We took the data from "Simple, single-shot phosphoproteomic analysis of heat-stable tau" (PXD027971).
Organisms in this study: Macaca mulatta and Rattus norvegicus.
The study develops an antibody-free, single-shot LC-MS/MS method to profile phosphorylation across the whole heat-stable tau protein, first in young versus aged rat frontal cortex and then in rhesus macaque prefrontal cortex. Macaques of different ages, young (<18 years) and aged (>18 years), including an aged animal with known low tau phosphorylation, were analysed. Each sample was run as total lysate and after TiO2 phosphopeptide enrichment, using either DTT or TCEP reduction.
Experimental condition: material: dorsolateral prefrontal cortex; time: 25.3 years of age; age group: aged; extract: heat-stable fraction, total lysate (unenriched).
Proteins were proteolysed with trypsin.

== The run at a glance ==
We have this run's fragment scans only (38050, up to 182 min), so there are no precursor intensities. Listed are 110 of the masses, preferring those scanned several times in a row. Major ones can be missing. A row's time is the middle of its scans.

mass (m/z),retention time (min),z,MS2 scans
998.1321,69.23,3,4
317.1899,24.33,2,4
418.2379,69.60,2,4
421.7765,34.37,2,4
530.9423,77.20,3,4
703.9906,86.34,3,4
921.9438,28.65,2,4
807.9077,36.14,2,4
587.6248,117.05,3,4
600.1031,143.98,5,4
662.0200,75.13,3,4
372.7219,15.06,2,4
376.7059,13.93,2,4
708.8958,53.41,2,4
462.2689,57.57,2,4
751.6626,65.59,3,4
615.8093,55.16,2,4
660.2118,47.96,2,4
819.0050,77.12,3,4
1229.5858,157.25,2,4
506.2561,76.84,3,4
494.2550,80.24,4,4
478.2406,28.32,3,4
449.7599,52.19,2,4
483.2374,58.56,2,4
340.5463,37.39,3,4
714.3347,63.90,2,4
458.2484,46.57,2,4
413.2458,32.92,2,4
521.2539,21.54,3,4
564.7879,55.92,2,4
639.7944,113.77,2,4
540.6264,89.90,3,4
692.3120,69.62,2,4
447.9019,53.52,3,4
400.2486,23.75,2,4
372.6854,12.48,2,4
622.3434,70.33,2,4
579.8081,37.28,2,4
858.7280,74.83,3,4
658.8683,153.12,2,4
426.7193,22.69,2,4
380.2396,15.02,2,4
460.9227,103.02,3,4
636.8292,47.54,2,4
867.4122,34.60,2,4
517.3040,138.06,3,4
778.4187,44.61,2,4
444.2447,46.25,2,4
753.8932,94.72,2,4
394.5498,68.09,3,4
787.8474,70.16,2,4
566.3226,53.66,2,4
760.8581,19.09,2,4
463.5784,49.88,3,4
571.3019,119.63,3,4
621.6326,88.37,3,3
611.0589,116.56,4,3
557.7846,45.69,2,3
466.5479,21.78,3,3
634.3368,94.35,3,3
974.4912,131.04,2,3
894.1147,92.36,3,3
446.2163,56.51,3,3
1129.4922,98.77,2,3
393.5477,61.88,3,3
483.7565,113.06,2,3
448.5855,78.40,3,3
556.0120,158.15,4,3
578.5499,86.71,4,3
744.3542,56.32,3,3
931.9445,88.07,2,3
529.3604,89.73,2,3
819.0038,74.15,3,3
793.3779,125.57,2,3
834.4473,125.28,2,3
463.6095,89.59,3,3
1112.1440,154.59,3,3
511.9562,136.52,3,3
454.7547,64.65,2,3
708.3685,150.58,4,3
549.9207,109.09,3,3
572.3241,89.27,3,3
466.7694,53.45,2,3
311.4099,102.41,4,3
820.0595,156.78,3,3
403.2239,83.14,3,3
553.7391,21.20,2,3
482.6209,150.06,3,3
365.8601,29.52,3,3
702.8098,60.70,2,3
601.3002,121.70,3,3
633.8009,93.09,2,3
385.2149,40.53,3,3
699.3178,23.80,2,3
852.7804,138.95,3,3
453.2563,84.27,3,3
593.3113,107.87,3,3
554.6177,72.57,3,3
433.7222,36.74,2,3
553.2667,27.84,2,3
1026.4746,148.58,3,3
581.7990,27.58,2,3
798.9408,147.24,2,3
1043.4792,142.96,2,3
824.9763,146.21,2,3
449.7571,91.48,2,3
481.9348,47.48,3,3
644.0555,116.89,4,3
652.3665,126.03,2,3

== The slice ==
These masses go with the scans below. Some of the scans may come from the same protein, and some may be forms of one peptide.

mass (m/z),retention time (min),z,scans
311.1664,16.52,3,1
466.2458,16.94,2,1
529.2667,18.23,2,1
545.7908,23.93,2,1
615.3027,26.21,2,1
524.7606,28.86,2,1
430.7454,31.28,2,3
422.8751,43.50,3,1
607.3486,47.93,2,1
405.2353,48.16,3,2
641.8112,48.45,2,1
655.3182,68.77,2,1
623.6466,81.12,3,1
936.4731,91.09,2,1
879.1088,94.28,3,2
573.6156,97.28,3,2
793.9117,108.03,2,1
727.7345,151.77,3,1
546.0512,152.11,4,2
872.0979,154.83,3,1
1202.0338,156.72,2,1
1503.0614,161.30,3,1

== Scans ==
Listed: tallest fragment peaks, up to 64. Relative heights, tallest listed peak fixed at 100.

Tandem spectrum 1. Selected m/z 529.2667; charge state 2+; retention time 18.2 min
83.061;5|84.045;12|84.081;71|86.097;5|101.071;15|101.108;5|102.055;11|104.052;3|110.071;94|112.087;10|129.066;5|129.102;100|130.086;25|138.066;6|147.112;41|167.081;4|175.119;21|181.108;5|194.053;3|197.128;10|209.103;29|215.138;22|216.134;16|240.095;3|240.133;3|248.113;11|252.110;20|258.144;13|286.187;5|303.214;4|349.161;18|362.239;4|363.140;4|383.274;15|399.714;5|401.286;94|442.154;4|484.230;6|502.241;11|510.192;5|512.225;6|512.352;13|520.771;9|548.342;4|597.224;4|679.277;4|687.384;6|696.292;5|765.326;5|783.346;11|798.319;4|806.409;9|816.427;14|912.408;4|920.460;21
Assignment: HNEESVSKK, 99%
Protein: Early endosome antigen 1 (EEA1, A0A5F7ZEM7)
Peaks accounted for:
83.061;5 = n/a|84.045;12 = immonium E-H2O|84.081;71 = immonium K-NH3|86.097;5 = n/a|101.071;15 = n/a|101.108;5 = immonium K|102.055;11 = immonium E|104.052;3 = n/a|110.071;94 = immonium H|112.087;10 = n/a|129.066;5 = n/a|129.102;100 = y1-H2O|130.086;25 = y1-NH3|138.066;6 = n/a|147.112;41 = y1|167.081;4 = n/a|175.119;21 = n/a|181.108;5 = n/a|194.053;3 = n/a|197.128;10 = n/a|209.103;29 = n/a|215.138;22 = n/a|216.134;16 = n/a|240.095;3 = n/a|240.133;3 = n/a|248.113;11 = n/a|252.110;20 = b2|258.144;13 = n/a|286.187;5 = n/a|303.214;4 = n/a|349.161;18 = n/a|362.239;4 = y3|363.140;4 = b3-H2O|383.274;15 = n/a|399.714;5 = n/a|401.286;94 = n/a|442.154;4 = n/a|484.230;6 = n/a|502.241;11 = n/a|510.192;5 = b4|512.225;6 = n/a|512.352;13 = n/a|520.771;9 = n/a|548.342;4 = y5|597.224;4 = b5|679.277;4 = n/a|687.384;6 = n/a|696.292;5 = b6|765.326;5 = n/a|783.346;11 = n/a|798.319;4 = n/a|806.409;9 = n/a|816.427;14 = n/a|912.408;4 = n/a|920.460;21 = y8

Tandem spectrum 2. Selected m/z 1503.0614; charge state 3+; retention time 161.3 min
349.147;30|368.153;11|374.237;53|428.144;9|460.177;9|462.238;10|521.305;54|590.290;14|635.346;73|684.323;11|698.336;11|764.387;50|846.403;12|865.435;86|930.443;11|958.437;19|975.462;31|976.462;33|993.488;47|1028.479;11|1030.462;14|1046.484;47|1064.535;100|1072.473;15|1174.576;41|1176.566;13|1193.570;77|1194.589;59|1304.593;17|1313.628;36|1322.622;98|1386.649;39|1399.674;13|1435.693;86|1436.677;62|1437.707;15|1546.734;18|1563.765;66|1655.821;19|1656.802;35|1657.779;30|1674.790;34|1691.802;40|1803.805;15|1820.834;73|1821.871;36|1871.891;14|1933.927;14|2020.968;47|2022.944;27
Assignment: YQGLQQQEAKPDGLVTDSSAELQSLEQQLEEAQTENFNIK, 99%
Protein: Early endosome antigen 1 (EEA1, A0A5F7ZEM7)
Peaks accounted for:
349.147;30 = b3|368.153;11 = n/a|374.237;53 = y3|428.144;9 = n/a|460.177;9 = n/a|462.238;10 = b4|521.305;54 = y4|590.290;14 = b5|635.346;73 = y5|684.323;11 = n/a|698.336;11 = n/a|764.387;50 = y6|846.403;12 = b7|865.435;86 = y7|930.443;11 = n/a|958.437;19 = n/a|975.462;31 = b8|976.462;33 = y8-NH3|993.488;47 = y8|1028.479;11 = b9-H2O|1030.462;14 = n/a|1046.484;47 = b9|1064.535;100 = y9|1072.473;15 = n/a|1174.576;41 = b10|1176.566;13 = n/a|1193.570;77 = y10|1194.589;59 = n/a|1304.593;17 = y11-H2O|1313.628;36 = n/a|1322.622;98 = y11|1386.649;39 = b12|1399.674;13 = b26-H2O^2+|1435.693;86 = y12|1436.677;62 = n/a|1437.707;15 = n/a|1546.734;18 = y13-NH3|1563.765;66 = y13|1655.821;19 = b15|1656.802;35 = n/a|1657.779;30 = b30^2+|1674.790;34 = y14-NH3|1691.802;40 = y14|1803.805;15 = y15-NH3|1820.834;73 = y15|1821.871;36 = b33^2+|1871.891;14 = b17|1933.927;14 = y16|2020.968;47 = y17|2022.944;27 = n/a

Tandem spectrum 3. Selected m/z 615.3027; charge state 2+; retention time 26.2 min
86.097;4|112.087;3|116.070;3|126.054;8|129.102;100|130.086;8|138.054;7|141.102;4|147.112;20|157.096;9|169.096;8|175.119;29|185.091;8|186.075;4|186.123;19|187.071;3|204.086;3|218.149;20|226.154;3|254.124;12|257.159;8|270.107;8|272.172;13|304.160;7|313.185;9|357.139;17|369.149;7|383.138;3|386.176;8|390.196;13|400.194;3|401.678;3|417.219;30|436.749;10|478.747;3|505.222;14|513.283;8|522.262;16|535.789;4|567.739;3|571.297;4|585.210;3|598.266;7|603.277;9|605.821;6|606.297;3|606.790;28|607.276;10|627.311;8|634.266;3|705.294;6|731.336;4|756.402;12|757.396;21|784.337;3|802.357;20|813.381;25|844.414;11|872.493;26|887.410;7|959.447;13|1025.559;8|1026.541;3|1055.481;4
Assignment: NRDLQADNQR, 99%
Protein: Nuclear distribution protein nudE-like 1 (NDEL1, A0A5F8A9T7)
Peaks accounted for:
86.097;4 = immonium L/I|112.087;3 = immonium R-NH3|116.070;3 = n/a|126.054;8 = n/a|129.102;100 = n/a|130.086;8 = n/a|138.054;7 = n/a|141.102;4 = n/a|147.112;20 = n/a|157.096;9 = n/a|169.096;8 = n/a|175.119;29 = y1|185.091;8 = n/a|186.075;4 = n/a|186.123;19 = n/a|187.071;3 = n/a|204.086;3 = n/a|218.149;20 = n/a|226.154;3 = n/a|254.124;12 = b2-NH3|257.159;8 = n/a|270.107;8 = n/a|272.172;13 = n/a|304.160;7 = n/a|313.185;9 = internal LQA|357.139;17 = n/a|369.149;7 = b3-NH3|383.138;3 = n/a|386.176;8 = b3|390.196;13 = n/a|400.194;3 = y3-NH3|401.678;3 = n/a|417.219;30 = y3|436.749;10 = n/a|478.747;3 = n/a|505.222;14 = n/a|513.283;8 = n/a|522.262;16 = n/a|535.789;4 = n/a|567.739;3 = n/a|571.297;4 = n/a|585.210;3 = n/a|598.266;7 = n/a|603.277;9 = y5|605.821;6 = n/a|606.297;3 = precursor-H2O^2+|606.790;28 = precursor-NH3^2+|607.276;10 = n/a|627.311;8 = b5|634.266;3 = n/a|705.294;6 = n/a|731.336;4 = y6|756.402;12 = n/a|757.396;21 = n/a|784.337;3 = n/a|802.357;20 = n/a|813.381;25 = b7|844.414;11 = y7|872.493;26 = n/a|887.410;7 = n/a|959.447;13 = y8|1025.559;8 = n/a|1026.541;3 = n/a|1055.481;4 = b9

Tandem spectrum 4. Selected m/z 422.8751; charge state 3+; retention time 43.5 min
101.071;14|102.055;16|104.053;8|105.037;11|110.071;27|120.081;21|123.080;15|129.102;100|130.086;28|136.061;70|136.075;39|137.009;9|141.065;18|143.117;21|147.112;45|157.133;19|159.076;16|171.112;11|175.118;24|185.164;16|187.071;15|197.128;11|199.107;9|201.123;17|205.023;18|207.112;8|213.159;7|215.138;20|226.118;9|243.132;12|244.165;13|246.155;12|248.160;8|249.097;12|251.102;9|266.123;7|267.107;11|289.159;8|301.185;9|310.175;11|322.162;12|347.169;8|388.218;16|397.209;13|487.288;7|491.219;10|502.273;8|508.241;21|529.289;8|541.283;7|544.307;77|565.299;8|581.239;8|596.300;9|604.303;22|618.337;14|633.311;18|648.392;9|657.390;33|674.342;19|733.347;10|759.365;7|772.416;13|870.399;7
Assignment: LEHQYAQSYK, 99%
Protein: Nuclear distribution protein nudE-like 1 (NDEL1, A0A5F8A9T7)
Peaks accounted for:
101.071;14 = immonium Q|102.055;16 = immonium E|104.053;8 = n/a|105.037;11 = n/a|110.071;27 = immonium H|120.081;21 = n/a|123.080;15 = n/a|129.102;100 = y1-H2O|130.086;28 = y1-NH3|136.061;70 = n/a|136.075;39 = immonium Y|137.009;9 = n/a|141.065;18 = n/a|143.117;21 = n/a|147.112;45 = y1|157.133;19 = n/a|159.076;16 = n/a|171.112;11 = n/a|175.118;24 = n/a|185.164;16 = n/a|187.071;15 = n/a|197.128;11 = n/a|199.107;9 = y3^2+|201.123;17 = n/a|205.023;18 = n/a|207.112;8 = n/a|213.159;7 = n/a|215.138;20 = a2|226.118;9 = n/a|243.132;12 = b2|244.165;13 = n/a|246.155;12 = n/a|248.160;8 = n/a|249.097;12 = n/a|251.102;9 = n/a|266.123;7 = n/a|267.107;11 = n/a|289.159;8 = n/a|301.185;9 = n/a|310.175;11 = y2|322.162;12 = n/a|347.169;8 = n/a|388.218;16 = n/a|397.209;13 = y3|487.288;7 = n/a|491.219;10 = b4-NH3|502.273;8 = n/a|508.241;21 = y4-NH3|529.289;8 = n/a|541.283;7 = n/a|544.307;77 = n/a|565.299;8 = n/a|581.239;8 = n/a|596.300;9 = y5|604.303;22 = n/a|618.337;14 = n/a|633.311;18 = n/a|648.392;9 = n/a|657.390;33 = n/a|674.342;19 = n/a|733.347;10 = n/a|759.365;7 = y6|772.416;13 = n/a|870.399;7 = b7

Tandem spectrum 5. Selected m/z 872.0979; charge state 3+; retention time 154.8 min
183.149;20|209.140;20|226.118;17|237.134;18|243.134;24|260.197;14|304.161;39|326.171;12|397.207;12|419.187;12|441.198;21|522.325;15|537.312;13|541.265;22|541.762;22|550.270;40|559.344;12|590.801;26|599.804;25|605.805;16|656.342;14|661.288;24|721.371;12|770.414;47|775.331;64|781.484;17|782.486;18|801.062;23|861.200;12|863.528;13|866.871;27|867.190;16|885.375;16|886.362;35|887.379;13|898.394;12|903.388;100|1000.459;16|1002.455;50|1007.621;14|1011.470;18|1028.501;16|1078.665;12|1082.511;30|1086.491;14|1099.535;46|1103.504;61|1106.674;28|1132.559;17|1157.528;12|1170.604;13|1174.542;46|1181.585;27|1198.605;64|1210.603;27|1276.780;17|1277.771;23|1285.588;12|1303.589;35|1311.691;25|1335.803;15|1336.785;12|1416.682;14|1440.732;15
Assignment: QTDDLRGEIAVLEATVQNNQDER, 99%
Protein: Early endosome antigen 1 (EEA1, A0A5F7ZEM7)
Peaks accounted for:
183.149;20 = n/a|209.140;20 = n/a|226.118;17 = n/a|237.134;18 = n/a|243.134;24 = internal EI|260.197;14 = n/a|304.161;39 = y2|326.171;12 = n/a|397.207;12 = n/a|419.187;12 = y3|441.198;21 = n/a|522.325;15 = n/a|537.312;13 = n/a|541.265;22 = b10-H2O^2+|541.762;22 = b10-NH3^2+|550.270;40 = b10^2+|559.344;12 = n/a|590.801;26 = b11-H2O^2+|599.804;25 = b11^2+|605.805;16 = n/a|656.342;14 = b12^2+|661.288;24 = y5|721.371;12 = n/a|770.414;47 = n/a|775.331;64 = y6|781.484;17 = n/a|782.486;18 = n/a|801.062;23 = n/a|861.200;12 = n/a|863.528;13 = n/a|866.871;27 = n/a|867.190;16 = n/a|885.375;16 = y7-H2O|886.362;35 = y7-NH3|887.379;13 = n/a|898.394;12 = b8-NH3|903.388;100 = y7|1000.459;16 = n/a|1002.455;50 = y8|1007.621;14 = n/a|1011.470;18 = b9-NH3|1028.501;16 = b9|1078.665;12 = n/a|1082.511;30 = b10-NH3|1086.491;14 = y9-NH3|1099.535;46 = b10|1103.504;61 = y9|1106.674;28 = n/a|1132.559;17 = n/a|1157.528;12 = y10-NH3|1170.604;13 = a11|1174.542;46 = y10|1181.585;27 = b11-NH3|1198.605;64 = b11|1210.603;27 = n/a|1276.780;17 = n/a|1277.771;23 = n/a|1285.588;12 = y11-H2O|1303.589;35 = y11|1311.691;25 = b12|1335.803;15 = n/a|1336.785;12 = n/a|1416.682;14 = y12|1440.732;15 = b13

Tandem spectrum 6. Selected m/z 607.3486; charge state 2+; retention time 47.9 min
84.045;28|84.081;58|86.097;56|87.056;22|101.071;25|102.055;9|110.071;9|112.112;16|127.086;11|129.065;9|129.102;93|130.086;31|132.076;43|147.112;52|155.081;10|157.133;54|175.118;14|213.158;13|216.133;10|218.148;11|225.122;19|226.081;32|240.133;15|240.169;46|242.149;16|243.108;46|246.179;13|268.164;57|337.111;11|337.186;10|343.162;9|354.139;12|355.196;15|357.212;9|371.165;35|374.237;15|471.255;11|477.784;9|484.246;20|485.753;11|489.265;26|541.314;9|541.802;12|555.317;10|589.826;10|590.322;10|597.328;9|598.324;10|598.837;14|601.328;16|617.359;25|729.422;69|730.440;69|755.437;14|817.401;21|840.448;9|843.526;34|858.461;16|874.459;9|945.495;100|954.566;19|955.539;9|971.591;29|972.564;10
Assignment: NQQILKDQVK, 99%
Protein: Early endosome antigen 1 (EEA1, A0A5F7ZEM7)
Peaks accounted for:
84.045;28 = immonium Q-NH3|84.081;58 = immonium K-NH3|86.097;56 = immonium L/I|87.056;22 = a1|101.071;25 = immonium Q|102.055;9 = n/a|110.071;9 = n/a|112.112;16 = n/a|127.086;11 = n/a|129.065;9 = n/a|129.102;93 = y1-H2O|130.086;31 = y1-NH3|132.076;43 = n/a|147.112;52 = y1|155.081;10 = n/a|157.133;54 = n/a|175.118;14 = n/a|213.158;13 = n/a|216.133;10 = n/a|218.148;11 = n/a|225.122;19 = n/a|226.081;32 = b2-NH3|240.133;15 = n/a|240.169;46 = n/a|242.149;16 = n/a|243.108;46 = b2|246.179;13 = y2|268.164;57 = n/a|337.111;11 = n/a|337.186;10 = n/a|343.162;9 = internal DQV|354.139;12 = b3-NH3|355.196;15 = n/a|357.212;9 = y3-NH3|371.165;35 = b3|374.237;15 = y3|471.255;11 = y4-H2O|477.784;9 = y8-NH3^2+|484.246;20 = b4|485.753;11 = n/a|489.265;26 = y4|541.314;9 = y9-H2O^2+|541.802;12 = y9-NH3^2+|555.317;10 = n/a|589.826;10 = n/a|590.322;10 = n/a|597.328;9 = b5|598.324;10 = n/a|598.837;14 = precursor-NH3^2+|601.328;16 = n/a|617.359;25 = y5|729.422;69 = n/a|730.440;69 = y6|755.437;14 = n/a|817.401;21 = n/a|840.448;9 = b7|843.526;34 = y7|858.461;16 = n/a|874.459;9 = n/a|945.495;100 = n/a|954.566;19 = y8-NH3|955.539;9 = n/a|971.591;29 = y8|972.564;10 = n/a

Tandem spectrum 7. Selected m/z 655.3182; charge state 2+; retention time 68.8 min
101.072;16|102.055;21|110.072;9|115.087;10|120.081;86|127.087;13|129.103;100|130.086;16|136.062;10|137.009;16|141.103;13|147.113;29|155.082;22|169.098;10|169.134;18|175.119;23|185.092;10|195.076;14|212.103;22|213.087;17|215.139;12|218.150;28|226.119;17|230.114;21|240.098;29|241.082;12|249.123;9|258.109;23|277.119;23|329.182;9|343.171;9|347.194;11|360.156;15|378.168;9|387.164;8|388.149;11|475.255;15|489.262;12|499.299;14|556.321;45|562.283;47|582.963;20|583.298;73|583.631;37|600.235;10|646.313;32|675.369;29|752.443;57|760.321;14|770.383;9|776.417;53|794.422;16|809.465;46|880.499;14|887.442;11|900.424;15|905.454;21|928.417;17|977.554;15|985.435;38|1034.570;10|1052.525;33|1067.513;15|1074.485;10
Assignment: QEFETLSQEAK, 99%
Protein: Early endosome antigen 1 (EEA1, A0A5F7ZEM7)
Peaks accounted for:
101.072;16 = a1|102.055;21 = immonium E|110.072;9 = n/a|115.087;10 = n/a|120.081;86 = immonium F|127.087;13 = n/a|129.103;100 = y1-H2O|130.086;16 = y1-NH3|136.062;10 = n/a|137.009;16 = n/a|141.103;13 = n/a|147.113;29 = y1|155.082;22 = n/a|169.098;10 = n/a|169.134;18 = n/a|175.119;23 = n/a|185.092;10 = n/a|195.076;14 = n/a|212.103;22 = n/a|213.087;17 = n/a|215.139;12 = n/a|218.150;28 = y2|226.119;17 = n/a|230.114;21 = a2|240.098;29 = b2-H2O|241.082;12 = b2-NH3|249.123;9 = n/a|258.109;23 = b2|277.119;23 = n/a|329.182;9 = y3-H2O|343.171;9 = n/a|347.194;11 = y3|360.156;15 = internal FET-H2O|378.168;9 = internal FET|387.164;8 = b3-H2O|388.149;11 = b3-NH3|475.255;15 = y4|489.262;12 = n/a|499.299;14 = n/a|556.321;45 = n/a|562.283;47 = y5|582.963;20 = n/a|583.298;73 = n/a|583.631;37 = n/a|600.235;10 = n/a|646.313;32 = precursor-H2O^2+|675.369;29 = y6|752.443;57 = n/a|760.321;14 = n/a|770.383;9 = n/a|776.417;53 = y7|794.422;16 = n/a|809.465;46 = n/a|880.499;14 = n/a|887.442;11 = y8-H2O|900.424;15 = n/a|905.454;21 = y8|928.417;17 = n/a|977.554;15 = n/a|985.435;38 = n/a|1034.570;10 = n/a|1052.525;33 = y9|1067.513;15 = n/a|1074.485;10 = b9-H2O
Probably co-isolated: SGDRGETGPAGPAGPVGPVGAR, charge 3, m/z 654.66; its peaks: y1 (175.119) | y5 (499.299) | y6 (556.321) | y8 (752.443) | b8 (760.321) | y9 (809.465) | y10 (880.499) | b10 (928.417) | y11 (977.554) | b11 (985.435) | y12 (1034.570)

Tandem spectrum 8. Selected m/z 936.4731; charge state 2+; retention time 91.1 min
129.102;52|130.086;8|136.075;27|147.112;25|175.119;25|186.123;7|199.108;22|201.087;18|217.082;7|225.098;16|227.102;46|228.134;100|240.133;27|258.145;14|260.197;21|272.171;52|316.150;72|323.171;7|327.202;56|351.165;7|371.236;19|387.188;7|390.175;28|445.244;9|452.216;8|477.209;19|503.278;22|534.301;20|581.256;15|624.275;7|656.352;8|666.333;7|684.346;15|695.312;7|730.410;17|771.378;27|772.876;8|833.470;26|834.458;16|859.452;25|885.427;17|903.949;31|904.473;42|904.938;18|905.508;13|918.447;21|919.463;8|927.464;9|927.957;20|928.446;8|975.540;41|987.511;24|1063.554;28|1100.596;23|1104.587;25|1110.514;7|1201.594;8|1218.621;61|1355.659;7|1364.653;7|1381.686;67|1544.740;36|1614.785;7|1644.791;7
Assignment: EKEEQQLQENINELK, 99%
Protein: Early endosome antigen 1 (EEA1, A0A5F7ZEM7)
Peaks accounted for:
129.102;52 = y1-H2O|130.086;8 = y1-NH3|136.075;27 = n/a|147.112;25 = y1|175.119;25 = n/a|186.123;7 = n/a|199.108;22 = n/a|201.087;18 = n/a|217.082;7 = n/a|225.098;16 = n/a|227.102;46 = n/a|228.134;100 = n/a|240.133;27 = b2-H2O|258.145;14 = b2|260.197;21 = y2|272.171;52 = n/a|316.150;72 = n/a|323.171;7 = n/a|327.202;56 = n/a|351.165;7 = n/a|371.236;19 = n/a|387.188;7 = b3|390.175;28 = n/a|445.244;9 = n/a|452.216;8 = n/a|477.209;19 = n/a|503.278;22 = y4|534.301;20 = n/a|581.256;15 = n/a|624.275;7 = n/a|656.352;8 = n/a|666.333;7 = n/a|684.346;15 = n/a|695.312;7 = n/a|730.410;17 = y6|771.378;27 = n/a|772.876;8 = n/a|833.470;26 = n/a|834.458;16 = n/a|859.452;25 = y7|885.427;17 = b7|903.949;31 = n/a|904.473;42 = n/a|904.938;18 = n/a|905.508;13 = n/a|918.447;21 = n/a|919.463;8 = n/a|927.464;9 = precursor-H2O^2+|927.957;20 = precursor-NH3^2+|928.446;8 = n/a|975.540;41 = n/a|987.511;24 = y8|1063.554;28 = n/a|1100.596;23 = y9|1104.587;25 = n/a|1110.514;7 = n/a|1201.594;8 = n/a|1218.621;61 = n/a|1355.659;7 = n/a|1364.653;7 = n/a|1381.686;67 = n/a|1544.740;36 = n/a|1614.785;7 = y13|1644.791;7 = n/a
Probably co-isolated: INVYYNEAAGNKYVPR, charge 2, m/z 935.98; its peaks: y1 (175.119) | b2 (228.134) | y2 (272.171) | b3 (327.202) | y4 (534.301) | y9 (975.540) | y10 (1104.587) | y11 (1218.621) | y12 (1381.686) | y13 (1544.740)

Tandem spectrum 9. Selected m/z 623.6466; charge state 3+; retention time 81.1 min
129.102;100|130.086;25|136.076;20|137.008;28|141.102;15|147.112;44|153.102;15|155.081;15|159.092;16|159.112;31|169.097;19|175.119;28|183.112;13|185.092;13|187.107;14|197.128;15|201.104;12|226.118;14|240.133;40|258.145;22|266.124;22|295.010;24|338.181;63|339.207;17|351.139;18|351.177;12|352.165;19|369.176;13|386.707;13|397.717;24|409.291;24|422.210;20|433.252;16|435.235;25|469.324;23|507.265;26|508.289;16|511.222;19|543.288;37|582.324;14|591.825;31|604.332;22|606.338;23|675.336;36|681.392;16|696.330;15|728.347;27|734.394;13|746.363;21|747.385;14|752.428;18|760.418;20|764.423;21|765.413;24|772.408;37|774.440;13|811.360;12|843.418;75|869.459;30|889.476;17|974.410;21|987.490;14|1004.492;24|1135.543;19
Assignment: HQLQVQMDDTLREQK, 99%
Protein: Early endosome antigen 1 (EEA1, A0A5F7ZEM7)
Peaks accounted for:
129.102;100 = y1-H2O|130.086;25 = y1-NH3|136.076;20 = n/a|137.008;28 = n/a|141.102;15 = n/a|147.112;44 = y1|153.102;15 = n/a|155.081;15 = n/a|159.092;16 = n/a|159.112;31 = n/a|169.097;19 = n/a|175.119;28 = n/a|183.112;13 = n/a|185.092;13 = n/a|187.107;14 = n/a|197.128;15 = n/a|201.104;12 = n/a|226.118;14 = n/a|240.133;40 = n/a|258.145;22 = y2-NH3|266.124;22 = b2|295.010;24 = n/a|338.181;63 = n/a|339.207;17 = n/a|351.139;18 = n/a|351.177;12 = n/a|352.165;19 = n/a|369.176;13 = n/a|386.707;13 = n/a|397.717;24 = n/a|409.291;24 = n/a|422.210;20 = n/a|433.252;16 = n/a|435.235;25 = n/a|469.324;23 = n/a|507.265;26 = b4|508.289;16 = n/a|511.222;19 = n/a|543.288;37 = y4-NH3|582.324;14 = n/a|591.825;31 = n/a|604.332;22 = n/a|606.338;23 = b5|675.336;36 = n/a|681.392;16 = n/a|696.330;15 = n/a|728.347;27 = n/a|734.394;13 = b6|746.363;21 = n/a|747.385;14 = n/a|752.428;18 = n/a|760.418;20 = n/a|764.423;21 = n/a|765.413;24 = n/a|772.408;37 = n/a|774.440;13 = y6|811.360;12 = n/a|843.418;75 = n/a|869.459;30 = n/a|889.476;17 = y7|974.410;21 = n/a|987.490;14 = y8-NH3|1004.492;24 = y8|1135.543;19 = y9

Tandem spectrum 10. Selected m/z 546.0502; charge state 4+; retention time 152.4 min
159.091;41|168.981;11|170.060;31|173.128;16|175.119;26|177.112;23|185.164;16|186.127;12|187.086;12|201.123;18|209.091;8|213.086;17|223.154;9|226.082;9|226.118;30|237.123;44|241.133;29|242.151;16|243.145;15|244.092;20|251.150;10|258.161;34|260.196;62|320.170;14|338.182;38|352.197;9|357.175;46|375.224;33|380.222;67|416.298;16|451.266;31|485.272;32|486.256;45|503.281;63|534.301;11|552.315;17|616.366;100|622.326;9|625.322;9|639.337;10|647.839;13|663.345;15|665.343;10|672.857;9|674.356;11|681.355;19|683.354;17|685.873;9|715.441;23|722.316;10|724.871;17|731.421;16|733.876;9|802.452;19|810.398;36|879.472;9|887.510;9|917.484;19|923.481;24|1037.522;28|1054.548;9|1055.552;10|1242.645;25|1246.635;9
Assignment: VTHLTEELNKEATVIQDLK, 99%
Protein: Early endosome antigen 1 (EEA1, A0A5F7ZEM7)
Peaks accounted for:
159.091;41 = n/a|168.981;11 = n/a|170.060;31 = n/a|173.128;16 = a2|175.119;26 = n/a|177.112;23 = n/a|185.164;16 = n/a|186.127;12 = n/a|187.086;12 = n/a|201.123;18 = b2|209.091;8 = n/a|213.086;17 = n/a|223.154;9 = internal HL-CO|226.082;9 = n/a|226.118;30 = n/a|237.123;44 = n/a|241.133;29 = n/a|242.151;16 = internal IQ|243.145;15 = internal NK|244.092;20 = internal QD|251.150;10 = internal HL|258.161;34 = n/a|260.196;62 = y2|320.170;14 = b3-H2O|338.182;38 = b3|352.197;9 = internal THL|357.175;46 = internal ELN|375.224;33 = y3|380.222;67 = n/a|416.298;16 = n/a|451.266;31 = b4|485.272;32 = y4-H2O|486.256;45 = y4-NH3|503.281;63 = y4|534.301;11 = b5-H2O|552.315;17 = b5|616.366;100 = y5|622.326;9 = n/a|625.322;9 = n/a|639.337;10 = n/a|647.839;13 = b11^2+|663.345;15 = b6-H2O|665.343;10 = n/a|672.857;9 = n/a|674.356;11 = n/a|681.355;19 = b6|683.354;17 = b12^2+|685.873;9 = n/a|715.441;23 = n/a|722.316;10 = n/a|724.871;17 = b13-H2O^2+|731.421;16 = n/a|733.876;9 = b13^2+|802.452;19 = n/a|810.398;36 = b7|879.472;9 = n/a|887.510;9 = y8|917.484;19 = n/a|923.481;24 = b8|1037.522;28 = b9|1054.548;9 = n/a|1055.552;10 = n/a|1242.645;25 = n/a|1246.635;9 = n/a

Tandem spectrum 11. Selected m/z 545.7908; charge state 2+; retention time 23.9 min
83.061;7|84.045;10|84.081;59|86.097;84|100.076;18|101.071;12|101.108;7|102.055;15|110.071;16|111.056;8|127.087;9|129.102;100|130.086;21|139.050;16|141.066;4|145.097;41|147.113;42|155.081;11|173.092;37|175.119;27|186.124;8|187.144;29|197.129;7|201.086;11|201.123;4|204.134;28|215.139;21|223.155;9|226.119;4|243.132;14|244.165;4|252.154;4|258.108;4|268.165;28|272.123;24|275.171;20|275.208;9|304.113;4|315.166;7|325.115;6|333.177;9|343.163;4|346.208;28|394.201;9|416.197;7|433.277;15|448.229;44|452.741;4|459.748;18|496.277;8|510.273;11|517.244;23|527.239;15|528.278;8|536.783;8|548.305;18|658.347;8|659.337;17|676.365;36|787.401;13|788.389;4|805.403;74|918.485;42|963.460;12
Assignment: ATLEQDSAKK, 99%
Protein: Early endosome antigen 1 (EEA1, A0A5F7ZEM7)
Peaks accounted for:
83.061;7 = n/a|84.045;10 = immonium E-H2O|84.081;59 = immonium K-NH3|86.097;84 = immonium L/I|100.076;18 = n/a|101.071;12 = immonium Q|101.108;7 = immonium K|102.055;15 = immonium E|110.071;16 = n/a|111.056;8 = n/a|127.087;9 = n/a|129.102;100 = y1-H2O|130.086;21 = y1-NH3|139.050;16 = n/a|141.066;4 = n/a|145.097;41 = a2|147.113;42 = y1|155.081;11 = b2-H2O|173.092;37 = b2|175.119;27 = n/a|186.124;8 = n/a|187.144;29 = internal TL-CO|197.129;7 = internal TL-H2O|201.086;11 = n/a|201.123;4 = n/a|204.134;28 = n/a|215.139;21 = internal TL|223.155;9 = n/a|226.119;4 = n/a|243.132;14 = internal LE|244.165;4 = n/a|252.154;4 = n/a|258.108;4 = internal EQ|268.165;28 = b3-H2O|272.123;24 = n/a|275.171;20 = n/a|275.208;9 = y2|304.113;4 = n/a|315.166;7 = n/a|325.115;6 = n/a|333.177;9 = n/a|343.163;4 = n/a|346.208;28 = n/a|394.201;9 = y7-H2O^2+|416.197;7 = n/a|433.277;15 = y4|448.229;44 = n/a|452.741;4 = n/a|459.748;18 = y8^2+|496.277;8 = n/a|510.273;11 = y9^2+|517.244;23 = n/a|527.239;15 = n/a|528.278;8 = n/a|536.783;8 = precursor-H2O^2+|548.305;18 = y5|658.347;8 = y6-H2O|659.337;17 = y6-NH3|676.365;36 = y6|787.401;13 = y7-H2O|788.389;4 = n/a|805.403;74 = y7|918.485;42 = y8|963.460;12 = n/a

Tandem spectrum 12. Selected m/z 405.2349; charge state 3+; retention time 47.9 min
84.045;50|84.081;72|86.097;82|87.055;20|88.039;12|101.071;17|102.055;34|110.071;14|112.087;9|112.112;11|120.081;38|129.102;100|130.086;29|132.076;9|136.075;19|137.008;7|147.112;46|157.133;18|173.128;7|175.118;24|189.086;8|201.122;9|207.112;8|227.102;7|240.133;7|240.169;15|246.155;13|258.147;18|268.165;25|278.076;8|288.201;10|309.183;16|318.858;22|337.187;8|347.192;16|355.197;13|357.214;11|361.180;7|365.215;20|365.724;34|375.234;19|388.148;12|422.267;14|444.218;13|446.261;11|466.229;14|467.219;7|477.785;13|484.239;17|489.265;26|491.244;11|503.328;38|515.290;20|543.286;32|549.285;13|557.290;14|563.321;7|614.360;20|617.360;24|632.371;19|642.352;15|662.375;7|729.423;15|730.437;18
Same neutral mass as scan 6, in a different charge state and at about the same time. Shared peaks include that scan's y1, y4, y5 and y6.
Assignment: NQQILKDQVK, 99%
Protein: Early endosome antigen 1 (EEA1, A0A5F7ZEM7)
Peaks accounted for:
84.045;50 = immonium Q-NH3|84.081;72 = immonium K-NH3|86.097;82 = immonium L/I|87.055;20 = a1|88.039;12 = immonium D|101.071;17 = immonium Q|102.055;34 = n/a|110.071;14 = n/a|112.087;9 = n/a|112.112;11 = n/a|120.081;38 = n/a|129.102;100 = y1-H2O|130.086;29 = y1-NH3|132.076;9 = n/a|136.075;19 = n/a|137.008;7 = n/a|147.112;46 = y1|157.133;18 = n/a|173.128;7 = n/a|175.118;24 = n/a|189.086;8 = n/a|201.122;9 = n/a|207.112;8 = n/a|227.102;7 = n/a|240.133;7 = n/a|240.169;15 = n/a|246.155;13 = n/a|258.147;18 = n/a|268.165;25 = n/a|278.076;8 = n/a|288.201;10 = n/a|309.183;16 = y5^2+|318.858;22 = n/a|337.187;8 = n/a|347.192;16 = n/a|355.197;13 = n/a|357.214;11 = y3-NH3|361.180;7 = n/a|365.215;20 = n/a|365.724;34 = y6^2+|375.234;19 = n/a|388.148;12 = n/a|422.267;14 = y7^2+|444.218;13 = n/a|446.261;11 = n/a|466.229;14 = n/a|467.219;7 = b4-NH3|477.785;13 = y8-NH3^2+|484.239;17 = n/a|489.265;26 = y4|491.244;11 = n/a|503.328;38 = n/a|515.290;20 = n/a|543.286;32 = n/a|549.285;13 = n/a|557.290;14 = n/a|563.321;7 = n/a|614.360;20 = n/a|617.360;24 = y5|632.371;19 = n/a|642.352;15 = n/a|662.375;7 = n/a|729.423;15 = n/a|730.437;18 = y6
Probably co-isolated: TREGVVQVAEK, charge 3, m/z 405.89; its peaks: y3 (347.192) | b4 (444.218) | y4 (446.261) | b5 (543.286) | b6 (642.352)

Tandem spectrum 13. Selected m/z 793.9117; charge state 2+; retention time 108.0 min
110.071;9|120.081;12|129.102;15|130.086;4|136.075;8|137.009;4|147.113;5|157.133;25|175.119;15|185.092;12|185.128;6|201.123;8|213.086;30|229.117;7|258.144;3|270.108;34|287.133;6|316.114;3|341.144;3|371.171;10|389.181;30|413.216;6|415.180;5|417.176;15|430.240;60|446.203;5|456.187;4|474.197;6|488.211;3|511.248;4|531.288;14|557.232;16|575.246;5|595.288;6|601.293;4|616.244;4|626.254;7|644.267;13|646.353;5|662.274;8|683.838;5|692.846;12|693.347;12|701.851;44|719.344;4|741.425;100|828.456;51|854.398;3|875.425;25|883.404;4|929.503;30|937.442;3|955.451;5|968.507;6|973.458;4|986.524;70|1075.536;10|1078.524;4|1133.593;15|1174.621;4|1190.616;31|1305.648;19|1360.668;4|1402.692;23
Assignment: AIPN(+0.98)GFGTSPLTPSAR, 99%
Protein: Nuclear distribution protein nudE-like 1 (NDEL1, A0A5F8A9T7)
Peaks accounted for:
110.071;9 = n/a|120.081;12 = immonium F|129.102;15 = n/a|130.086;4 = n/a|136.075;8 = n/a|137.009;4 = n/a|147.113;5 = n/a|157.133;25 = a2|175.119;15 = y1|185.092;12 = internal SP|185.128;6 = b2|201.123;8 = n/a|213.086;30 = internal PN(+0.98)|229.117;7 = n/a|258.144;3 = n/a|270.108;34 = internal PN(+0.98)G|287.133;6 = n/a|316.114;3 = n/a|341.144;3 = n/a|371.171;10 = n/a|389.181;30 = n/a|413.216;6 = y4-NH3|415.180;5 = n/a|417.176;15 = internal PN(+0.98)GF|430.240;60 = y4|446.203;5 = n/a|456.187;4 = n/a|474.197;6 = internal PN(+0.98)GFG|488.211;3 = n/a|511.248;4 = n/a|531.288;14 = y5|557.232;16 = n/a|575.246;5 = internal PN(+0.98)GFGT|595.288;6 = n/a|601.293;4 = b6|616.244;4 = n/a|626.254;7 = n/a|644.267;13 = n/a|646.353;5 = n/a|662.274;8 = n/a|683.838;5 = n/a|692.846;12 = y14-H2O^2+|693.347;12 = y14-H2O^2+ isotope|701.851;44 = y14^2+|719.344;4 = n/a|741.425;100 = y7|828.456;51 = y8|854.398;3 = n/a|875.425;25 = n/a|883.404;4 = n/a|929.503;30 = y9|937.442;3 = n/a|955.451;5 = n/a|968.507;6 = y10-H2O|973.458;4 = n/a|986.524;70 = y10|1075.536;10 = n/a|1078.524;4 = n/a|1133.593;15 = y11|1174.621;4 = n/a|1190.616;31 = y12|1305.648;19 = y13|1360.668;4 = n/a|1402.692;23 = y14

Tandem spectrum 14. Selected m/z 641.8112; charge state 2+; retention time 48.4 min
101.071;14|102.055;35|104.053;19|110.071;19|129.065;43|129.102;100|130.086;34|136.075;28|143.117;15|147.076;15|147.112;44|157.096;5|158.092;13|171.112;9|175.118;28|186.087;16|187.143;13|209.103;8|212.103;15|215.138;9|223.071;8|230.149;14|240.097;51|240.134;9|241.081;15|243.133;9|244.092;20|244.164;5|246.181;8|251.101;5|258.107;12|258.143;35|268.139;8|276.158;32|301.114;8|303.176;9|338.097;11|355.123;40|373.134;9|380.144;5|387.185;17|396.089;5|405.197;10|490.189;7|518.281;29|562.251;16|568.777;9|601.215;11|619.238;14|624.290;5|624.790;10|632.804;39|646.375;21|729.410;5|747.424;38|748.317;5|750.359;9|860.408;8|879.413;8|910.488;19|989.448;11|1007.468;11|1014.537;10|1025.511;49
Assignment: EQDYTKLEEK, 99%
Protein: Early endosome antigen 1 (EEA1, A0A5F7ZEM7)
Peaks accounted for:
101.071;14 = immonium Q|102.055;35 = a1|104.053;19 = n/a|110.071;19 = n/a|129.065;43 = n/a|129.102;100 = y1-H2O|130.086;34 = y1-NH3|136.075;28 = immonium Y|143.117;15 = n/a|147.076;15 = n/a|147.112;44 = y1|157.096;5 = n/a|158.092;13 = n/a|171.112;9 = n/a|175.118;28 = n/a|186.087;16 = n/a|187.143;13 = n/a|209.103;8 = n/a|212.103;15 = n/a|215.138;9 = internal LE-CO|223.071;8 = n/a|230.149;14 = internal TK|240.097;51 = b2-H2O|240.134;9 = n/a|241.081;15 = b2-NH3|243.133;9 = internal LE|244.092;20 = internal QD|244.164;5 = n/a|246.181;8 = n/a|251.101;5 = n/a|258.107;12 = b2|258.143;35 = y2-H2O|268.139;8 = n/a|276.158;32 = y2|301.114;8 = n/a|303.176;9 = n/a|338.097;11 = n/a|355.123;40 = b3-H2O|373.134;9 = b3|380.144;5 = internal DYT|387.185;17 = y3-H2O|396.089;5 = n/a|405.197;10 = y3|490.189;7 = n/a|518.281;29 = y4|562.251;16 = n/a|568.777;9 = y9-NH3^2+|601.215;11 = n/a|619.238;14 = b5-H2O|624.290;5 = n/a|624.790;10 = n/a|632.804;39 = precursor-H2O^2+|646.375;21 = y5|729.410;5 = y6-H2O|747.424;38 = y6|748.317;5 = b6-NH3|750.359;9 = n/a|860.408;8 = b7-H2O|879.413;8 = n/a|910.488;19 = y7|989.448;11 = b8-H2O|1007.468;11 = b8|1014.537;10 = n/a|1025.511;49 = y8

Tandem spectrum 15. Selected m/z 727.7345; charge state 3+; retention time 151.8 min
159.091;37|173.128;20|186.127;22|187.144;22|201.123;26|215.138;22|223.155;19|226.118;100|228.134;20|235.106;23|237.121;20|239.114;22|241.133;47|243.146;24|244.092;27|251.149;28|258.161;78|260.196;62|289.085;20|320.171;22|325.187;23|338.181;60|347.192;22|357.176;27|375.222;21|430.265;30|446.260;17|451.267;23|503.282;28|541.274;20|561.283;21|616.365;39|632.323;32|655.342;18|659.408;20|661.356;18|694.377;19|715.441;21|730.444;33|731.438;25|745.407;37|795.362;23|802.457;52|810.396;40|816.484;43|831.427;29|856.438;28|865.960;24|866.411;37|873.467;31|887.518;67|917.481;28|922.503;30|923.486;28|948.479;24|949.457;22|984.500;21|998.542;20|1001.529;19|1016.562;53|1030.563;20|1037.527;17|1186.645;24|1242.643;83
The same neutral mass as scan 10, at another charge. Shared peaks include scan 10's b7, b8, b9, y2, y3, y4, y5 and y8.
Assignment: VTHLTEELNKEATVIQDLK, 90%
Protein: Early endosome antigen 1 (EEA1, A0A5F7ZEM7)
Peaks accounted for:
159.091;37 = n/a|173.128;20 = a2|186.127;22 = n/a|187.144;22 = n/a|201.123;26 = b2|215.138;22 = n/a|223.155;19 = n/a|226.118;100 = n/a|228.134;20 = n/a|235.106;23 = n/a|237.121;20 = n/a|239.114;22 = n/a|241.133;47 = n/a|243.146;24 = n/a|244.092;27 = n/a|251.149;28 = n/a|258.161;78 = n/a|260.196;62 = y2|289.085;20 = n/a|320.171;22 = b3-H2O|325.187;23 = n/a|338.181;60 = b3|347.192;22 = n/a|357.176;27 = internal ELN|375.222;21 = y3|430.265;30 = n/a|446.260;17 = n/a|451.267;23 = b4|503.282;28 = y4|541.274;20 = n/a|561.283;21 = n/a|616.365;39 = y5|632.323;32 = n/a|655.342;18 = n/a|659.408;20 = n/a|661.356;18 = n/a|694.377;19 = n/a|715.441;21 = y6|730.444;33 = n/a|731.438;25 = n/a|745.407;37 = n/a|795.362;23 = n/a|802.457;52 = n/a|810.396;40 = b7|816.484;43 = y7|831.427;29 = n/a|856.438;28 = n/a|865.960;24 = y15^2+|866.411;37 = n/a|873.467;31 = n/a|887.518;67 = y8|917.481;28 = n/a|922.503;30 = y16^2+|923.486;28 = b8|948.479;24 = n/a|949.457;22 = n/a|984.500;21 = n/a|998.542;20 = y9-H2O|1001.529;19 = n/a|1016.562;53 = y9|1030.563;20 = n/a|1037.527;17 = b9|1186.645;24 = n/a|1242.643;83 = n/a

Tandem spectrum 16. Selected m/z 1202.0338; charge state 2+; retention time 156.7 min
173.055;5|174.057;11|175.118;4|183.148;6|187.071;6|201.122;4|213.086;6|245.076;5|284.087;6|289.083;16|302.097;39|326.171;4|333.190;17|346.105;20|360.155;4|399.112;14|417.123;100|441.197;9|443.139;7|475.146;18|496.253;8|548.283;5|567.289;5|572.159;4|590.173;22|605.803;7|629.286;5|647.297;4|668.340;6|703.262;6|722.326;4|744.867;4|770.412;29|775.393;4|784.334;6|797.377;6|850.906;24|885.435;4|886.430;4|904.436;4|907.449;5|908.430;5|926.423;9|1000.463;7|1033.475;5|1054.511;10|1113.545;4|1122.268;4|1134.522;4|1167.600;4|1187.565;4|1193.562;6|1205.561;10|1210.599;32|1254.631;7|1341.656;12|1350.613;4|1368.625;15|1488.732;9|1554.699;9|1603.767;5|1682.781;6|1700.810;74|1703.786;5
Assignment: (+42.01)-MDGEDIPDFSSLKEETAYWK, 99%
Protein: Nuclear distribution protein nudE-like 1 (NDEL1, A0A5F8A9T7)
Peaks accounted for:
173.055;5 = internal DG|174.057;11 = b1|175.118;4 = n/a|183.148;6 = n/a|187.071;6 = internal GE|201.122;4 = internal SL|213.086;6 = internal PD|245.076;5 = internal ED|284.087;6 = internal DGE-H2O|289.083;16 = b2|302.097;39 = internal DGE|326.171;4 = internal DIP|333.190;17 = y2|346.105;20 = b3|360.155;4 = internal PDF|399.112;14 = n/a|417.123;100 = internal DGED|441.197;9 = internal DIPD|443.139;7 = n/a|475.146;18 = b4|496.253;8 = y3|548.283;5 = n/a|567.289;5 = y4|572.159;4 = b5-H2O|590.173;22 = b5|605.803;7 = n/a|629.286;5 = n/a|647.297;4 = internal PDFSSL|668.340;6 = y5|703.262;6 = b6|722.326;4 = n/a|744.867;4 = y12^2+|770.412;29 = n/a|775.393;4 = n/a|784.334;6 = n/a|797.377;6 = y6|850.906;24 = y14^2+|885.435;4 = n/a|886.430;4 = n/a|904.436;4 = n/a|907.449;5 = y15^2+|908.430;5 = n/a|926.423;9 = y7|1000.463;7 = n/a|1033.475;5 = n/a|1054.511;10 = y8|1113.545;4 = n/a|1122.268;4 = n/a|1134.522;4 = n/a|1167.600;4 = y9|1187.565;4 = n/a|1193.562;6 = n/a|1205.561;10 = n/a|1210.599;32 = n/a|1254.631;7 = y10|1341.656;12 = y11|1350.613;4 = n/a|1368.625;15 = n/a|1488.732;9 = y12|1554.699;9 = n/a|1603.767;5 = y13|1682.781;6 = y14-H2O|1700.810;74 = y14|1703.786;5 = n/a

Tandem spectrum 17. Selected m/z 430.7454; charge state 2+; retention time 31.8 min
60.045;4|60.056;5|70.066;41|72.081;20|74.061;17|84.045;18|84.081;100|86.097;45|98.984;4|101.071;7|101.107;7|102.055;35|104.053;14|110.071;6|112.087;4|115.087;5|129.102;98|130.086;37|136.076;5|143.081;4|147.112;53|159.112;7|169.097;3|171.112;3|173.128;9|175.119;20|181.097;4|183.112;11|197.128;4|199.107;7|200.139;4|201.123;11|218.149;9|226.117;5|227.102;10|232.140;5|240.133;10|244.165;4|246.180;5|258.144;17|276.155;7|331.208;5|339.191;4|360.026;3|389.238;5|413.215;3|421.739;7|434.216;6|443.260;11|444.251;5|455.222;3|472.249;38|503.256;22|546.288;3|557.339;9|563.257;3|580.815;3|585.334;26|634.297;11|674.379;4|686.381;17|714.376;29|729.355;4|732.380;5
Assignment: RVSELEK, 75%
Protein: Early endosome antigen 1 (EEA1, A0A5F7ZEM7), if the peptide is right
Peaks accounted for:
60.045;4 = immonium S|60.056;5 = n/a|70.066;41 = n/a|72.081;20 = immonium V|74.061;17 = n/a|84.045;18 = immonium E-H2O|84.081;100 = immonium K-NH3|86.097;45 = immonium L/I|98.984;4 = n/a|101.071;7 = n/a|101.107;7 = immonium K|102.055;35 = immonium E|104.053;14 = n/a|110.071;6 = n/a|112.087;4 = immonium R-NH3|115.087;5 = n/a|129.102;98 = y1-H2O|130.086;37 = y1-NH3|136.076;5 = n/a|143.081;4 = n/a|147.112;53 = y1|159.112;7 = n/a|169.097;3 = n/a|171.112;3 = n/a|173.128;9 = n/a|175.119;20 = n/a|181.097;4 = n/a|183.112;11 = n/a|197.128;4 = n/a|199.107;7 = n/a|200.139;4 = n/a|201.123;11 = n/a|218.149;9 = n/a|226.117;5 = n/a|227.102;10 = n/a|232.140;5 = n/a|240.133;10 = n/a|244.165;4 = n/a|246.180;5 = n/a|258.144;17 = y2-H2O|276.155;7 = y2|331.208;5 = n/a|339.191;4 = n/a|360.026;3 = n/a|389.238;5 = y3|413.215;3 = n/a|421.739;7 = precursor-H2O^2+|434.216;6 = n/a|443.260;11 = n/a|444.251;5 = n/a|455.222;3 = b4-NH3|472.249;38 = b4|503.256;22 = n/a|546.288;3 = n/a|557.339;9 = a5|563.257;3 = n/a|580.815;3 = n/a|585.334;26 = b5|634.297;11 = n/a|674.379;4 = n/a|686.381;17 = a6|714.376;29 = b6|729.355;4 = n/a|732.380;5 = n/a

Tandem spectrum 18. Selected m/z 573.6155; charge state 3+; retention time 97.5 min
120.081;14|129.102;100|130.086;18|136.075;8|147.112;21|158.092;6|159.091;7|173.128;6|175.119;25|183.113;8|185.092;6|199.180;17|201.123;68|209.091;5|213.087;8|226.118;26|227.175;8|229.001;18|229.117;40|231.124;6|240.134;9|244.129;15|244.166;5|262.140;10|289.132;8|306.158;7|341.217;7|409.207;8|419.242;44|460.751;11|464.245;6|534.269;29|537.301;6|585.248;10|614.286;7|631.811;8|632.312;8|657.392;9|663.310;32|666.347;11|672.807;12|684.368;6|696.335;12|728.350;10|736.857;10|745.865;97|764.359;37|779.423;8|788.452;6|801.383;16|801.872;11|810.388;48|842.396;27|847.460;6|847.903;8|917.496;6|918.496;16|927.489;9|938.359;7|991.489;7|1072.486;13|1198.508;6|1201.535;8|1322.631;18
Assignment: VEVERDNLTEDIMR, 99%
Protein: Vimentin (VIM, G7N1N6)
Peaks accounted for:
120.081;14 = n/a|129.102;100 = n/a|130.086;18 = n/a|136.075;8 = n/a|147.112;21 = n/a|158.092;6 = y1-NH3|159.091;7 = n/a|173.128;6 = n/a|175.119;25 = y1|183.113;8 = n/a|185.092;6 = n/a|199.180;17 = n/a|201.123;68 = a2|209.091;5 = n/a|213.087;8 = n/a|226.118;26 = n/a|227.175;8 = n/a|229.001;18 = n/a|229.117;40 = b2|231.124;6 = n/a|240.134;9 = n/a|244.129;15 = n/a|244.166;5 = n/a|262.140;10 = n/a|289.132;8 = y2-NH3|306.158;7 = y2|341.217;7 = n/a|409.207;8 = n/a|419.242;44 = y3|460.751;11 = n/a|464.245;6 = n/a|534.269;29 = y4|537.301;6 = n/a|585.248;10 = n/a|614.286;7 = n/a|631.811;8 = y10^2+|632.312;8 = y10^2+ isotope|657.392;9 = n/a|663.310;32 = y5|666.347;11 = n/a|672.807;12 = n/a|684.368;6 = n/a|696.335;12 = y11^2+|728.350;10 = b6|736.857;10 = y12-H2O^2+|745.865;97 = y12^2+|764.359;37 = y6|779.423;8 = n/a|788.452;6 = n/a|801.383;16 = y13-H2O^2+|801.872;11 = y13-NH3^2+|810.388;48 = y13^2+|842.396;27 = b7|847.460;6 = n/a|847.903;8 = n/a|917.496;6 = n/a|918.496;16 = n/a|927.489;9 = n/a|938.359;7 = n/a|991.489;7 = y8|1072.486;13 = n/a|1198.508;6 = n/a|1201.535;8 = n/a|1322.631;18 = n/a

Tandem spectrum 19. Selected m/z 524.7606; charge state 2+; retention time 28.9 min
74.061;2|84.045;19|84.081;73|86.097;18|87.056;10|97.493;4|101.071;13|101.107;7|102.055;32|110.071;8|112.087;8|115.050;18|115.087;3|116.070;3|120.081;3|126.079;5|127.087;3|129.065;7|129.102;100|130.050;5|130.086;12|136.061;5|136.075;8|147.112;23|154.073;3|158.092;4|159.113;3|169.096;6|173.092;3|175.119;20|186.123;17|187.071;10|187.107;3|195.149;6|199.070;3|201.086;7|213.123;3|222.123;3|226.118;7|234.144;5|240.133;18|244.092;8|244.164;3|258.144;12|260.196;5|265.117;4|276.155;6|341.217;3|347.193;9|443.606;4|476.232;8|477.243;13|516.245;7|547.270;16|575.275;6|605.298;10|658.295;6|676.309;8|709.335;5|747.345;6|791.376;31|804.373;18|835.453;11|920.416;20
Assignment: KEWQSSQR, 99%
Protein: Early endosome antigen 1 (EEA1, A0A5F7ZEM7)
Peaks accounted for:
74.061;2 = n/a|84.045;19 = immonium E-H2O|84.081;73 = immonium K-NH3|86.097;18 = n/a|87.056;10 = n/a|97.493;4 = n/a|101.071;13 = immonium Q|101.107;7 = a1|102.055;32 = immonium E|110.071;8 = n/a|112.087;8 = immonium R-NH3|115.050;18 = n/a|115.087;3 = n/a|116.070;3 = n/a|120.081;3 = n/a|126.079;5 = n/a|127.087;3 = n/a|129.065;7 = n/a|129.102;100 = n/a|130.050;5 = n/a|130.086;12 = n/a|136.061;5 = n/a|136.075;8 = n/a|147.112;23 = n/a|154.073;3 = n/a|158.092;4 = y1-NH3|159.113;3 = n/a|169.096;6 = n/a|173.092;3 = n/a|175.119;20 = y1|186.123;17 = n/a|187.071;10 = n/a|187.107;3 = n/a|195.149;6 = n/a|199.070;3 = n/a|201.086;7 = n/a|213.123;3 = n/a|222.123;3 = n/a|226.118;7 = n/a|234.144;5 = n/a|240.133;18 = b2-H2O|244.092;8 = n/a|244.164;3 = n/a|258.144;12 = b2|260.196;5 = n/a|265.117;4 = n/a|276.155;6 = n/a|341.217;3 = n/a|347.193;9 = n/a|443.606;4 = n/a|476.232;8 = n/a|477.243;13 = y4|516.245;7 = precursor-NH3^2+|547.270;16 = n/a|575.275;6 = n/a|605.298;10 = y5|658.295;6 = n/a|676.309;8 = n/a|709.335;5 = n/a|747.345;6 = n/a|791.376;31 = y6|804.373;18 = n/a|835.453;11 = n/a|920.416;20 = y7
Probably co-isolated: GGEGAEAEAEK, charge 2, m/z 524.23; its peaks: b2 (115.050) | y1 (147.112) | b3 (244.092) | y2 (276.155) | y3 (347.193) | y4 (476.232) | y5 (547.270) | y6 (676.309) | y7 (747.345) | y8 (804.373)

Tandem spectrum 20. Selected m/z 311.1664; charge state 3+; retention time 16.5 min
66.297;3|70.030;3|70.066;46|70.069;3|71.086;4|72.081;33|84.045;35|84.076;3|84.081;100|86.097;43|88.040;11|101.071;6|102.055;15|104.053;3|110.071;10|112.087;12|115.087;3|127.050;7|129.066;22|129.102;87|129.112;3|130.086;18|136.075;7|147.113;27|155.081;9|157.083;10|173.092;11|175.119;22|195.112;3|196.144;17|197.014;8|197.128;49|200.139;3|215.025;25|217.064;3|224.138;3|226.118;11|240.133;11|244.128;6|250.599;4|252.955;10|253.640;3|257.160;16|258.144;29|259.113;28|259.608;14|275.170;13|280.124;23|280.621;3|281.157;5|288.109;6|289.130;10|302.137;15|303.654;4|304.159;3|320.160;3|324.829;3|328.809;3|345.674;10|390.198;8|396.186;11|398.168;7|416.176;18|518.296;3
Assignment: QIGDKDQK, 99%
Protein: Early endosome antigen 1 (EEA1, A0A5F7ZEM7)
Peaks accounted for:
66.297;3 = n/a|70.030;3 = n/a|70.066;46 = n/a|70.069;3 = n/a|71.086;4 = n/a|72.081;33 = n/a|84.045;35 = immonium Q-NH3|84.076;3 = n/a|84.081;100 = immonium K-NH3|86.097;43 = immonium L/I|88.040;11 = immonium D|101.071;6 = a1|102.055;15 = n/a|104.053;3 = n/a|110.071;10 = n/a|112.087;12 = n/a|115.087;3 = n/a|127.050;7 = n/a|129.066;22 = n/a|129.102;87 = y1-H2O|129.112;3 = n/a|130.086;18 = y1-NH3|136.075;7 = n/a|147.113;27 = y1|155.081;9 = n/a|157.083;10 = n/a|173.092;11 = n/a|175.119;22 = n/a|195.112;3 = n/a|196.144;17 = n/a|197.014;8 = n/a|197.128;49 = n/a|200.139;3 = n/a|215.025;25 = n/a|217.064;3 = n/a|224.138;3 = b2-H2O|226.118;11 = n/a|240.133;11 = n/a|244.128;6 = n/a|250.599;4 = n/a|252.955;10 = n/a|253.640;3 = n/a|257.160;16 = y2-H2O|258.144;29 = y2-NH3|259.113;28 = n/a|259.608;14 = n/a|275.170;13 = y2|280.124;23 = n/a|280.621;3 = n/a|281.157;5 = b3-H2O|288.109;6 = n/a|289.130;10 = n/a|302.137;15 = n/a|303.654;4 = n/a|304.159;3 = n/a|320.160;3 = b6-H2O^2+|324.829;3 = n/a|328.809;3 = n/a|345.674;10 = y6^2+|390.198;8 = y3|396.186;11 = b4-H2O|398.168;7 = n/a|416.176;18 = n/a|518.296;3 = y4

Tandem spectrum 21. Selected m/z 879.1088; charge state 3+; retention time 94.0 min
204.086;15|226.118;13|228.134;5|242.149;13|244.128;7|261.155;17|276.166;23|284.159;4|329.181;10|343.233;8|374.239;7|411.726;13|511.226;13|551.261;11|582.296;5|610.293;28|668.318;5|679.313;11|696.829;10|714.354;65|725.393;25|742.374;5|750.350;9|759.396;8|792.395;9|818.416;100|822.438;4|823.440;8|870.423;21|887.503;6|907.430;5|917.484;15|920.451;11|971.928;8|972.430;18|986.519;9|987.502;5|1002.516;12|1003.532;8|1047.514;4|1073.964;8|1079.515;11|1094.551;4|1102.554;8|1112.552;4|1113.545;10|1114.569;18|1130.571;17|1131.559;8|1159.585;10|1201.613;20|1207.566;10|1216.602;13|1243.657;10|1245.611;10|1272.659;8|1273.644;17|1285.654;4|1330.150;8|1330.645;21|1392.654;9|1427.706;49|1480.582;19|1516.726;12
Assignment: ADLQNHLDTAQNALQDKQQELNK, 99%
Protein: Early endosome antigen 1 (EEA1, A0A5F7ZEM7)
Peaks accounted for:
204.086;15 = n/a|226.118;13 = n/a|228.134;5 = n/a|242.149;13 = n/a|244.128;7 = y2-NH3|261.155;17 = y2|276.166;23 = n/a|284.159;4 = n/a|329.181;10 = n/a|343.233;8 = n/a|374.239;7 = y3|411.726;13 = n/a|511.226;13 = n/a|551.261;11 = n/a|582.296;5 = n/a|610.293;28 = n/a|668.318;5 = n/a|679.313;11 = b6|696.829;10 = b13^2+|714.354;65 = n/a|725.393;25 = n/a|742.374;5 = y6-NH3|750.350;9 = n/a|759.396;8 = y6|792.395;9 = b7|818.416;100 = n/a|822.438;4 = n/a|823.440;8 = n/a|870.423;21 = n/a|887.503;6 = y7|907.430;5 = b8|917.484;15 = n/a|920.451;11 = n/a|971.928;8 = n/a|972.430;18 = n/a|986.519;9 = n/a|987.502;5 = n/a|1002.516;12 = y8|1003.532;8 = n/a|1047.514;4 = y18^2+|1073.964;8 = n/a|1079.515;11 = b10|1094.551;4 = n/a|1102.554;8 = n/a|1112.552;4 = y9-H2O|1113.545;10 = y9-NH3|1114.569;18 = n/a|1130.571;17 = y9|1131.559;8 = b20^2+|1159.585;10 = y20-H2O^2+|1201.613;20 = n/a|1207.566;10 = b11|1216.602;13 = y21-NH3^2+|1243.657;10 = y10|1245.611;10 = n/a|1272.659;8 = n/a|1273.644;17 = y22-H2O^2+|1285.654;4 = n/a|1330.150;8 = n/a|1330.645;21 = n/a|1392.654;9 = b13|1427.706;49 = n/a|1480.582;19 = n/a|1516.726;12 = n/a

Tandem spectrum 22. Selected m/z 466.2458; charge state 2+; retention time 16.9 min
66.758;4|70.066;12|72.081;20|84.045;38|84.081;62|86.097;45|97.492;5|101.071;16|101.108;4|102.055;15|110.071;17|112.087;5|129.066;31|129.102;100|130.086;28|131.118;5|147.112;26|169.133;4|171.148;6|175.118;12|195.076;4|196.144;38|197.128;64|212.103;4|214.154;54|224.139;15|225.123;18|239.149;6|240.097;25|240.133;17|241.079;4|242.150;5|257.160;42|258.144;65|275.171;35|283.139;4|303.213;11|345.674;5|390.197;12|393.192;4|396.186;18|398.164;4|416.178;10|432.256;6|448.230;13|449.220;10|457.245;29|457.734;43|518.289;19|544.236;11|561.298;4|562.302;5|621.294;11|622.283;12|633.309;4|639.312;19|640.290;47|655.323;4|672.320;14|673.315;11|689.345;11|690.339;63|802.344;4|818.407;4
The same neutral mass as scan 20, in a different charge state and at about the same time. Shared peaks include that scan's y1, y2, y3, y4 and y6^2+.
Assignment: QIGDKDQK, 99%
Protein: Early endosome antigen 1 (EEA1, A0A5F7ZEM7)
Peaks accounted for:
66.758;4 = n/a|70.066;12 = n/a|72.081;20 = n/a|84.045;38 = immonium Q-NH3|84.081;62 = immonium K-NH3|86.097;45 = immonium L/I|97.492;5 = n/a|101.071;16 = a1|101.108;4 = immonium K|102.055;15 = n/a|110.071;17 = n/a|112.087;5 = n/a|129.066;31 = n/a|129.102;100 = y1-H2O|130.086;28 = y1-NH3|131.118;5 = n/a|147.112;26 = y1|169.133;4 = n/a|171.148;6 = n/a|175.118;12 = n/a|195.076;4 = n/a|196.144;38 = n/a|197.128;64 = n/a|212.103;4 = n/a|214.154;54 = a2|224.139;15 = b2-H2O|225.123;18 = b2-NH3|239.149;6 = n/a|240.097;25 = n/a|240.133;17 = n/a|241.079;4 = n/a|242.150;5 = b2|257.160;42 = y2-H2O|258.144;65 = y2-NH3|275.171;35 = y2|283.139;4 = n/a|303.213;11 = n/a|345.674;5 = y6^2+|390.197;12 = y3|393.192;4 = b7^2+|396.186;18 = b4-H2O|398.164;4 = n/a|416.178;10 = internal GDKD|432.256;6 = n/a|448.230;13 = n/a|449.220;10 = n/a|457.245;29 = n/a|457.734;43 = precursor-NH3^2+|518.289;19 = y4|544.236;11 = n/a|561.298;4 = n/a|562.302;5 = n/a|621.294;11 = n/a|622.283;12 = n/a|633.309;4 = n/a|639.312;19 = b6-H2O|640.290;47 = b6-NH3|655.323;4 = n/a|672.320;14 = n/a|673.315;11 = y6-NH3|689.345;11 = n/a|690.339;63 = y6|802.344;4 = n/a|818.407;4 = n/a

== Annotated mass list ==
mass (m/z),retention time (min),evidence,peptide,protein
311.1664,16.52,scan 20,QIGDKDQK,EEA1
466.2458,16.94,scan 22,QIGDKDQK,EEA1
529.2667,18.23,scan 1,HNEESVSKK,EEA1
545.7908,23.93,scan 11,ATLEQDSAKK,EEA1
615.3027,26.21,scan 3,NRDLQADNQR,NDEL1
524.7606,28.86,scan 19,KEWQSSQR,EEA1
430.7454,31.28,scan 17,RVSELEK (uncertain),"EEA1, if the peptide is right"
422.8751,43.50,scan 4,LEHQYAQSYK,NDEL1
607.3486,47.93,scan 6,NQQILKDQVK,EEA1
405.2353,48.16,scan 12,NQQILKDQVK,EEA1
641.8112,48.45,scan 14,EQDYTKLEEK,EEA1
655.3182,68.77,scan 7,QEFETLSQEAK,EEA1
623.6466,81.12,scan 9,HQLQVQMDDTLREQK,EEA1
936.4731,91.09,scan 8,EKEEQQLQENINELK,EEA1
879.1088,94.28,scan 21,ADLQNHLDTAQNALQDKQQELNK,EEA1
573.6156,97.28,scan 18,VEVERDNLTEDIMR,VIM
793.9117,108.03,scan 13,AIPN(+0.98)GFGTSPLTPSAR,NDEL1
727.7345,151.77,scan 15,VTHLTEELNKEATVIQDLK,EEA1
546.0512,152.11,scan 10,VTHLTEELNKEATVIQDLK,EEA1
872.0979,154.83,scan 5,QTDDLRGEIAVLEATVQNNQDER,EEA1
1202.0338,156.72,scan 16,(+42.01)-MDGEDIPDFSSLKEETAYWK,NDEL1
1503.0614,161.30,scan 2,YQGLQQQEAKPDGLVTDSSAELQSLEQQLEEAQTENFNIK,EEA1

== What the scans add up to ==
- Scans 1, 2, 5, 6, 7, 8, 9, 10, 11, 12, 14, 15, 19, 20, 21 and 22: 13 peptides of Early endosome antigen 1 (EEA1, A0A5F7ZEM7). These scans cover residues 158-197, 235-253, 357-375, 559-566, 705-727, 856-866, 941-955, 993-1007, 1127-1136, 1234-1243, 1297-1304 and 1312-1334 of its 1453 residues. Scan 17 may belong here too.
- Scans 3, 4, 13 and 16: 4 peptides of Nuclear distribution protein nudE-like 1 (NDEL1, A0A5F8A9T7). These scans cover residues 1-20, 62-71, 83-92 and 234-249 of its 380 residues.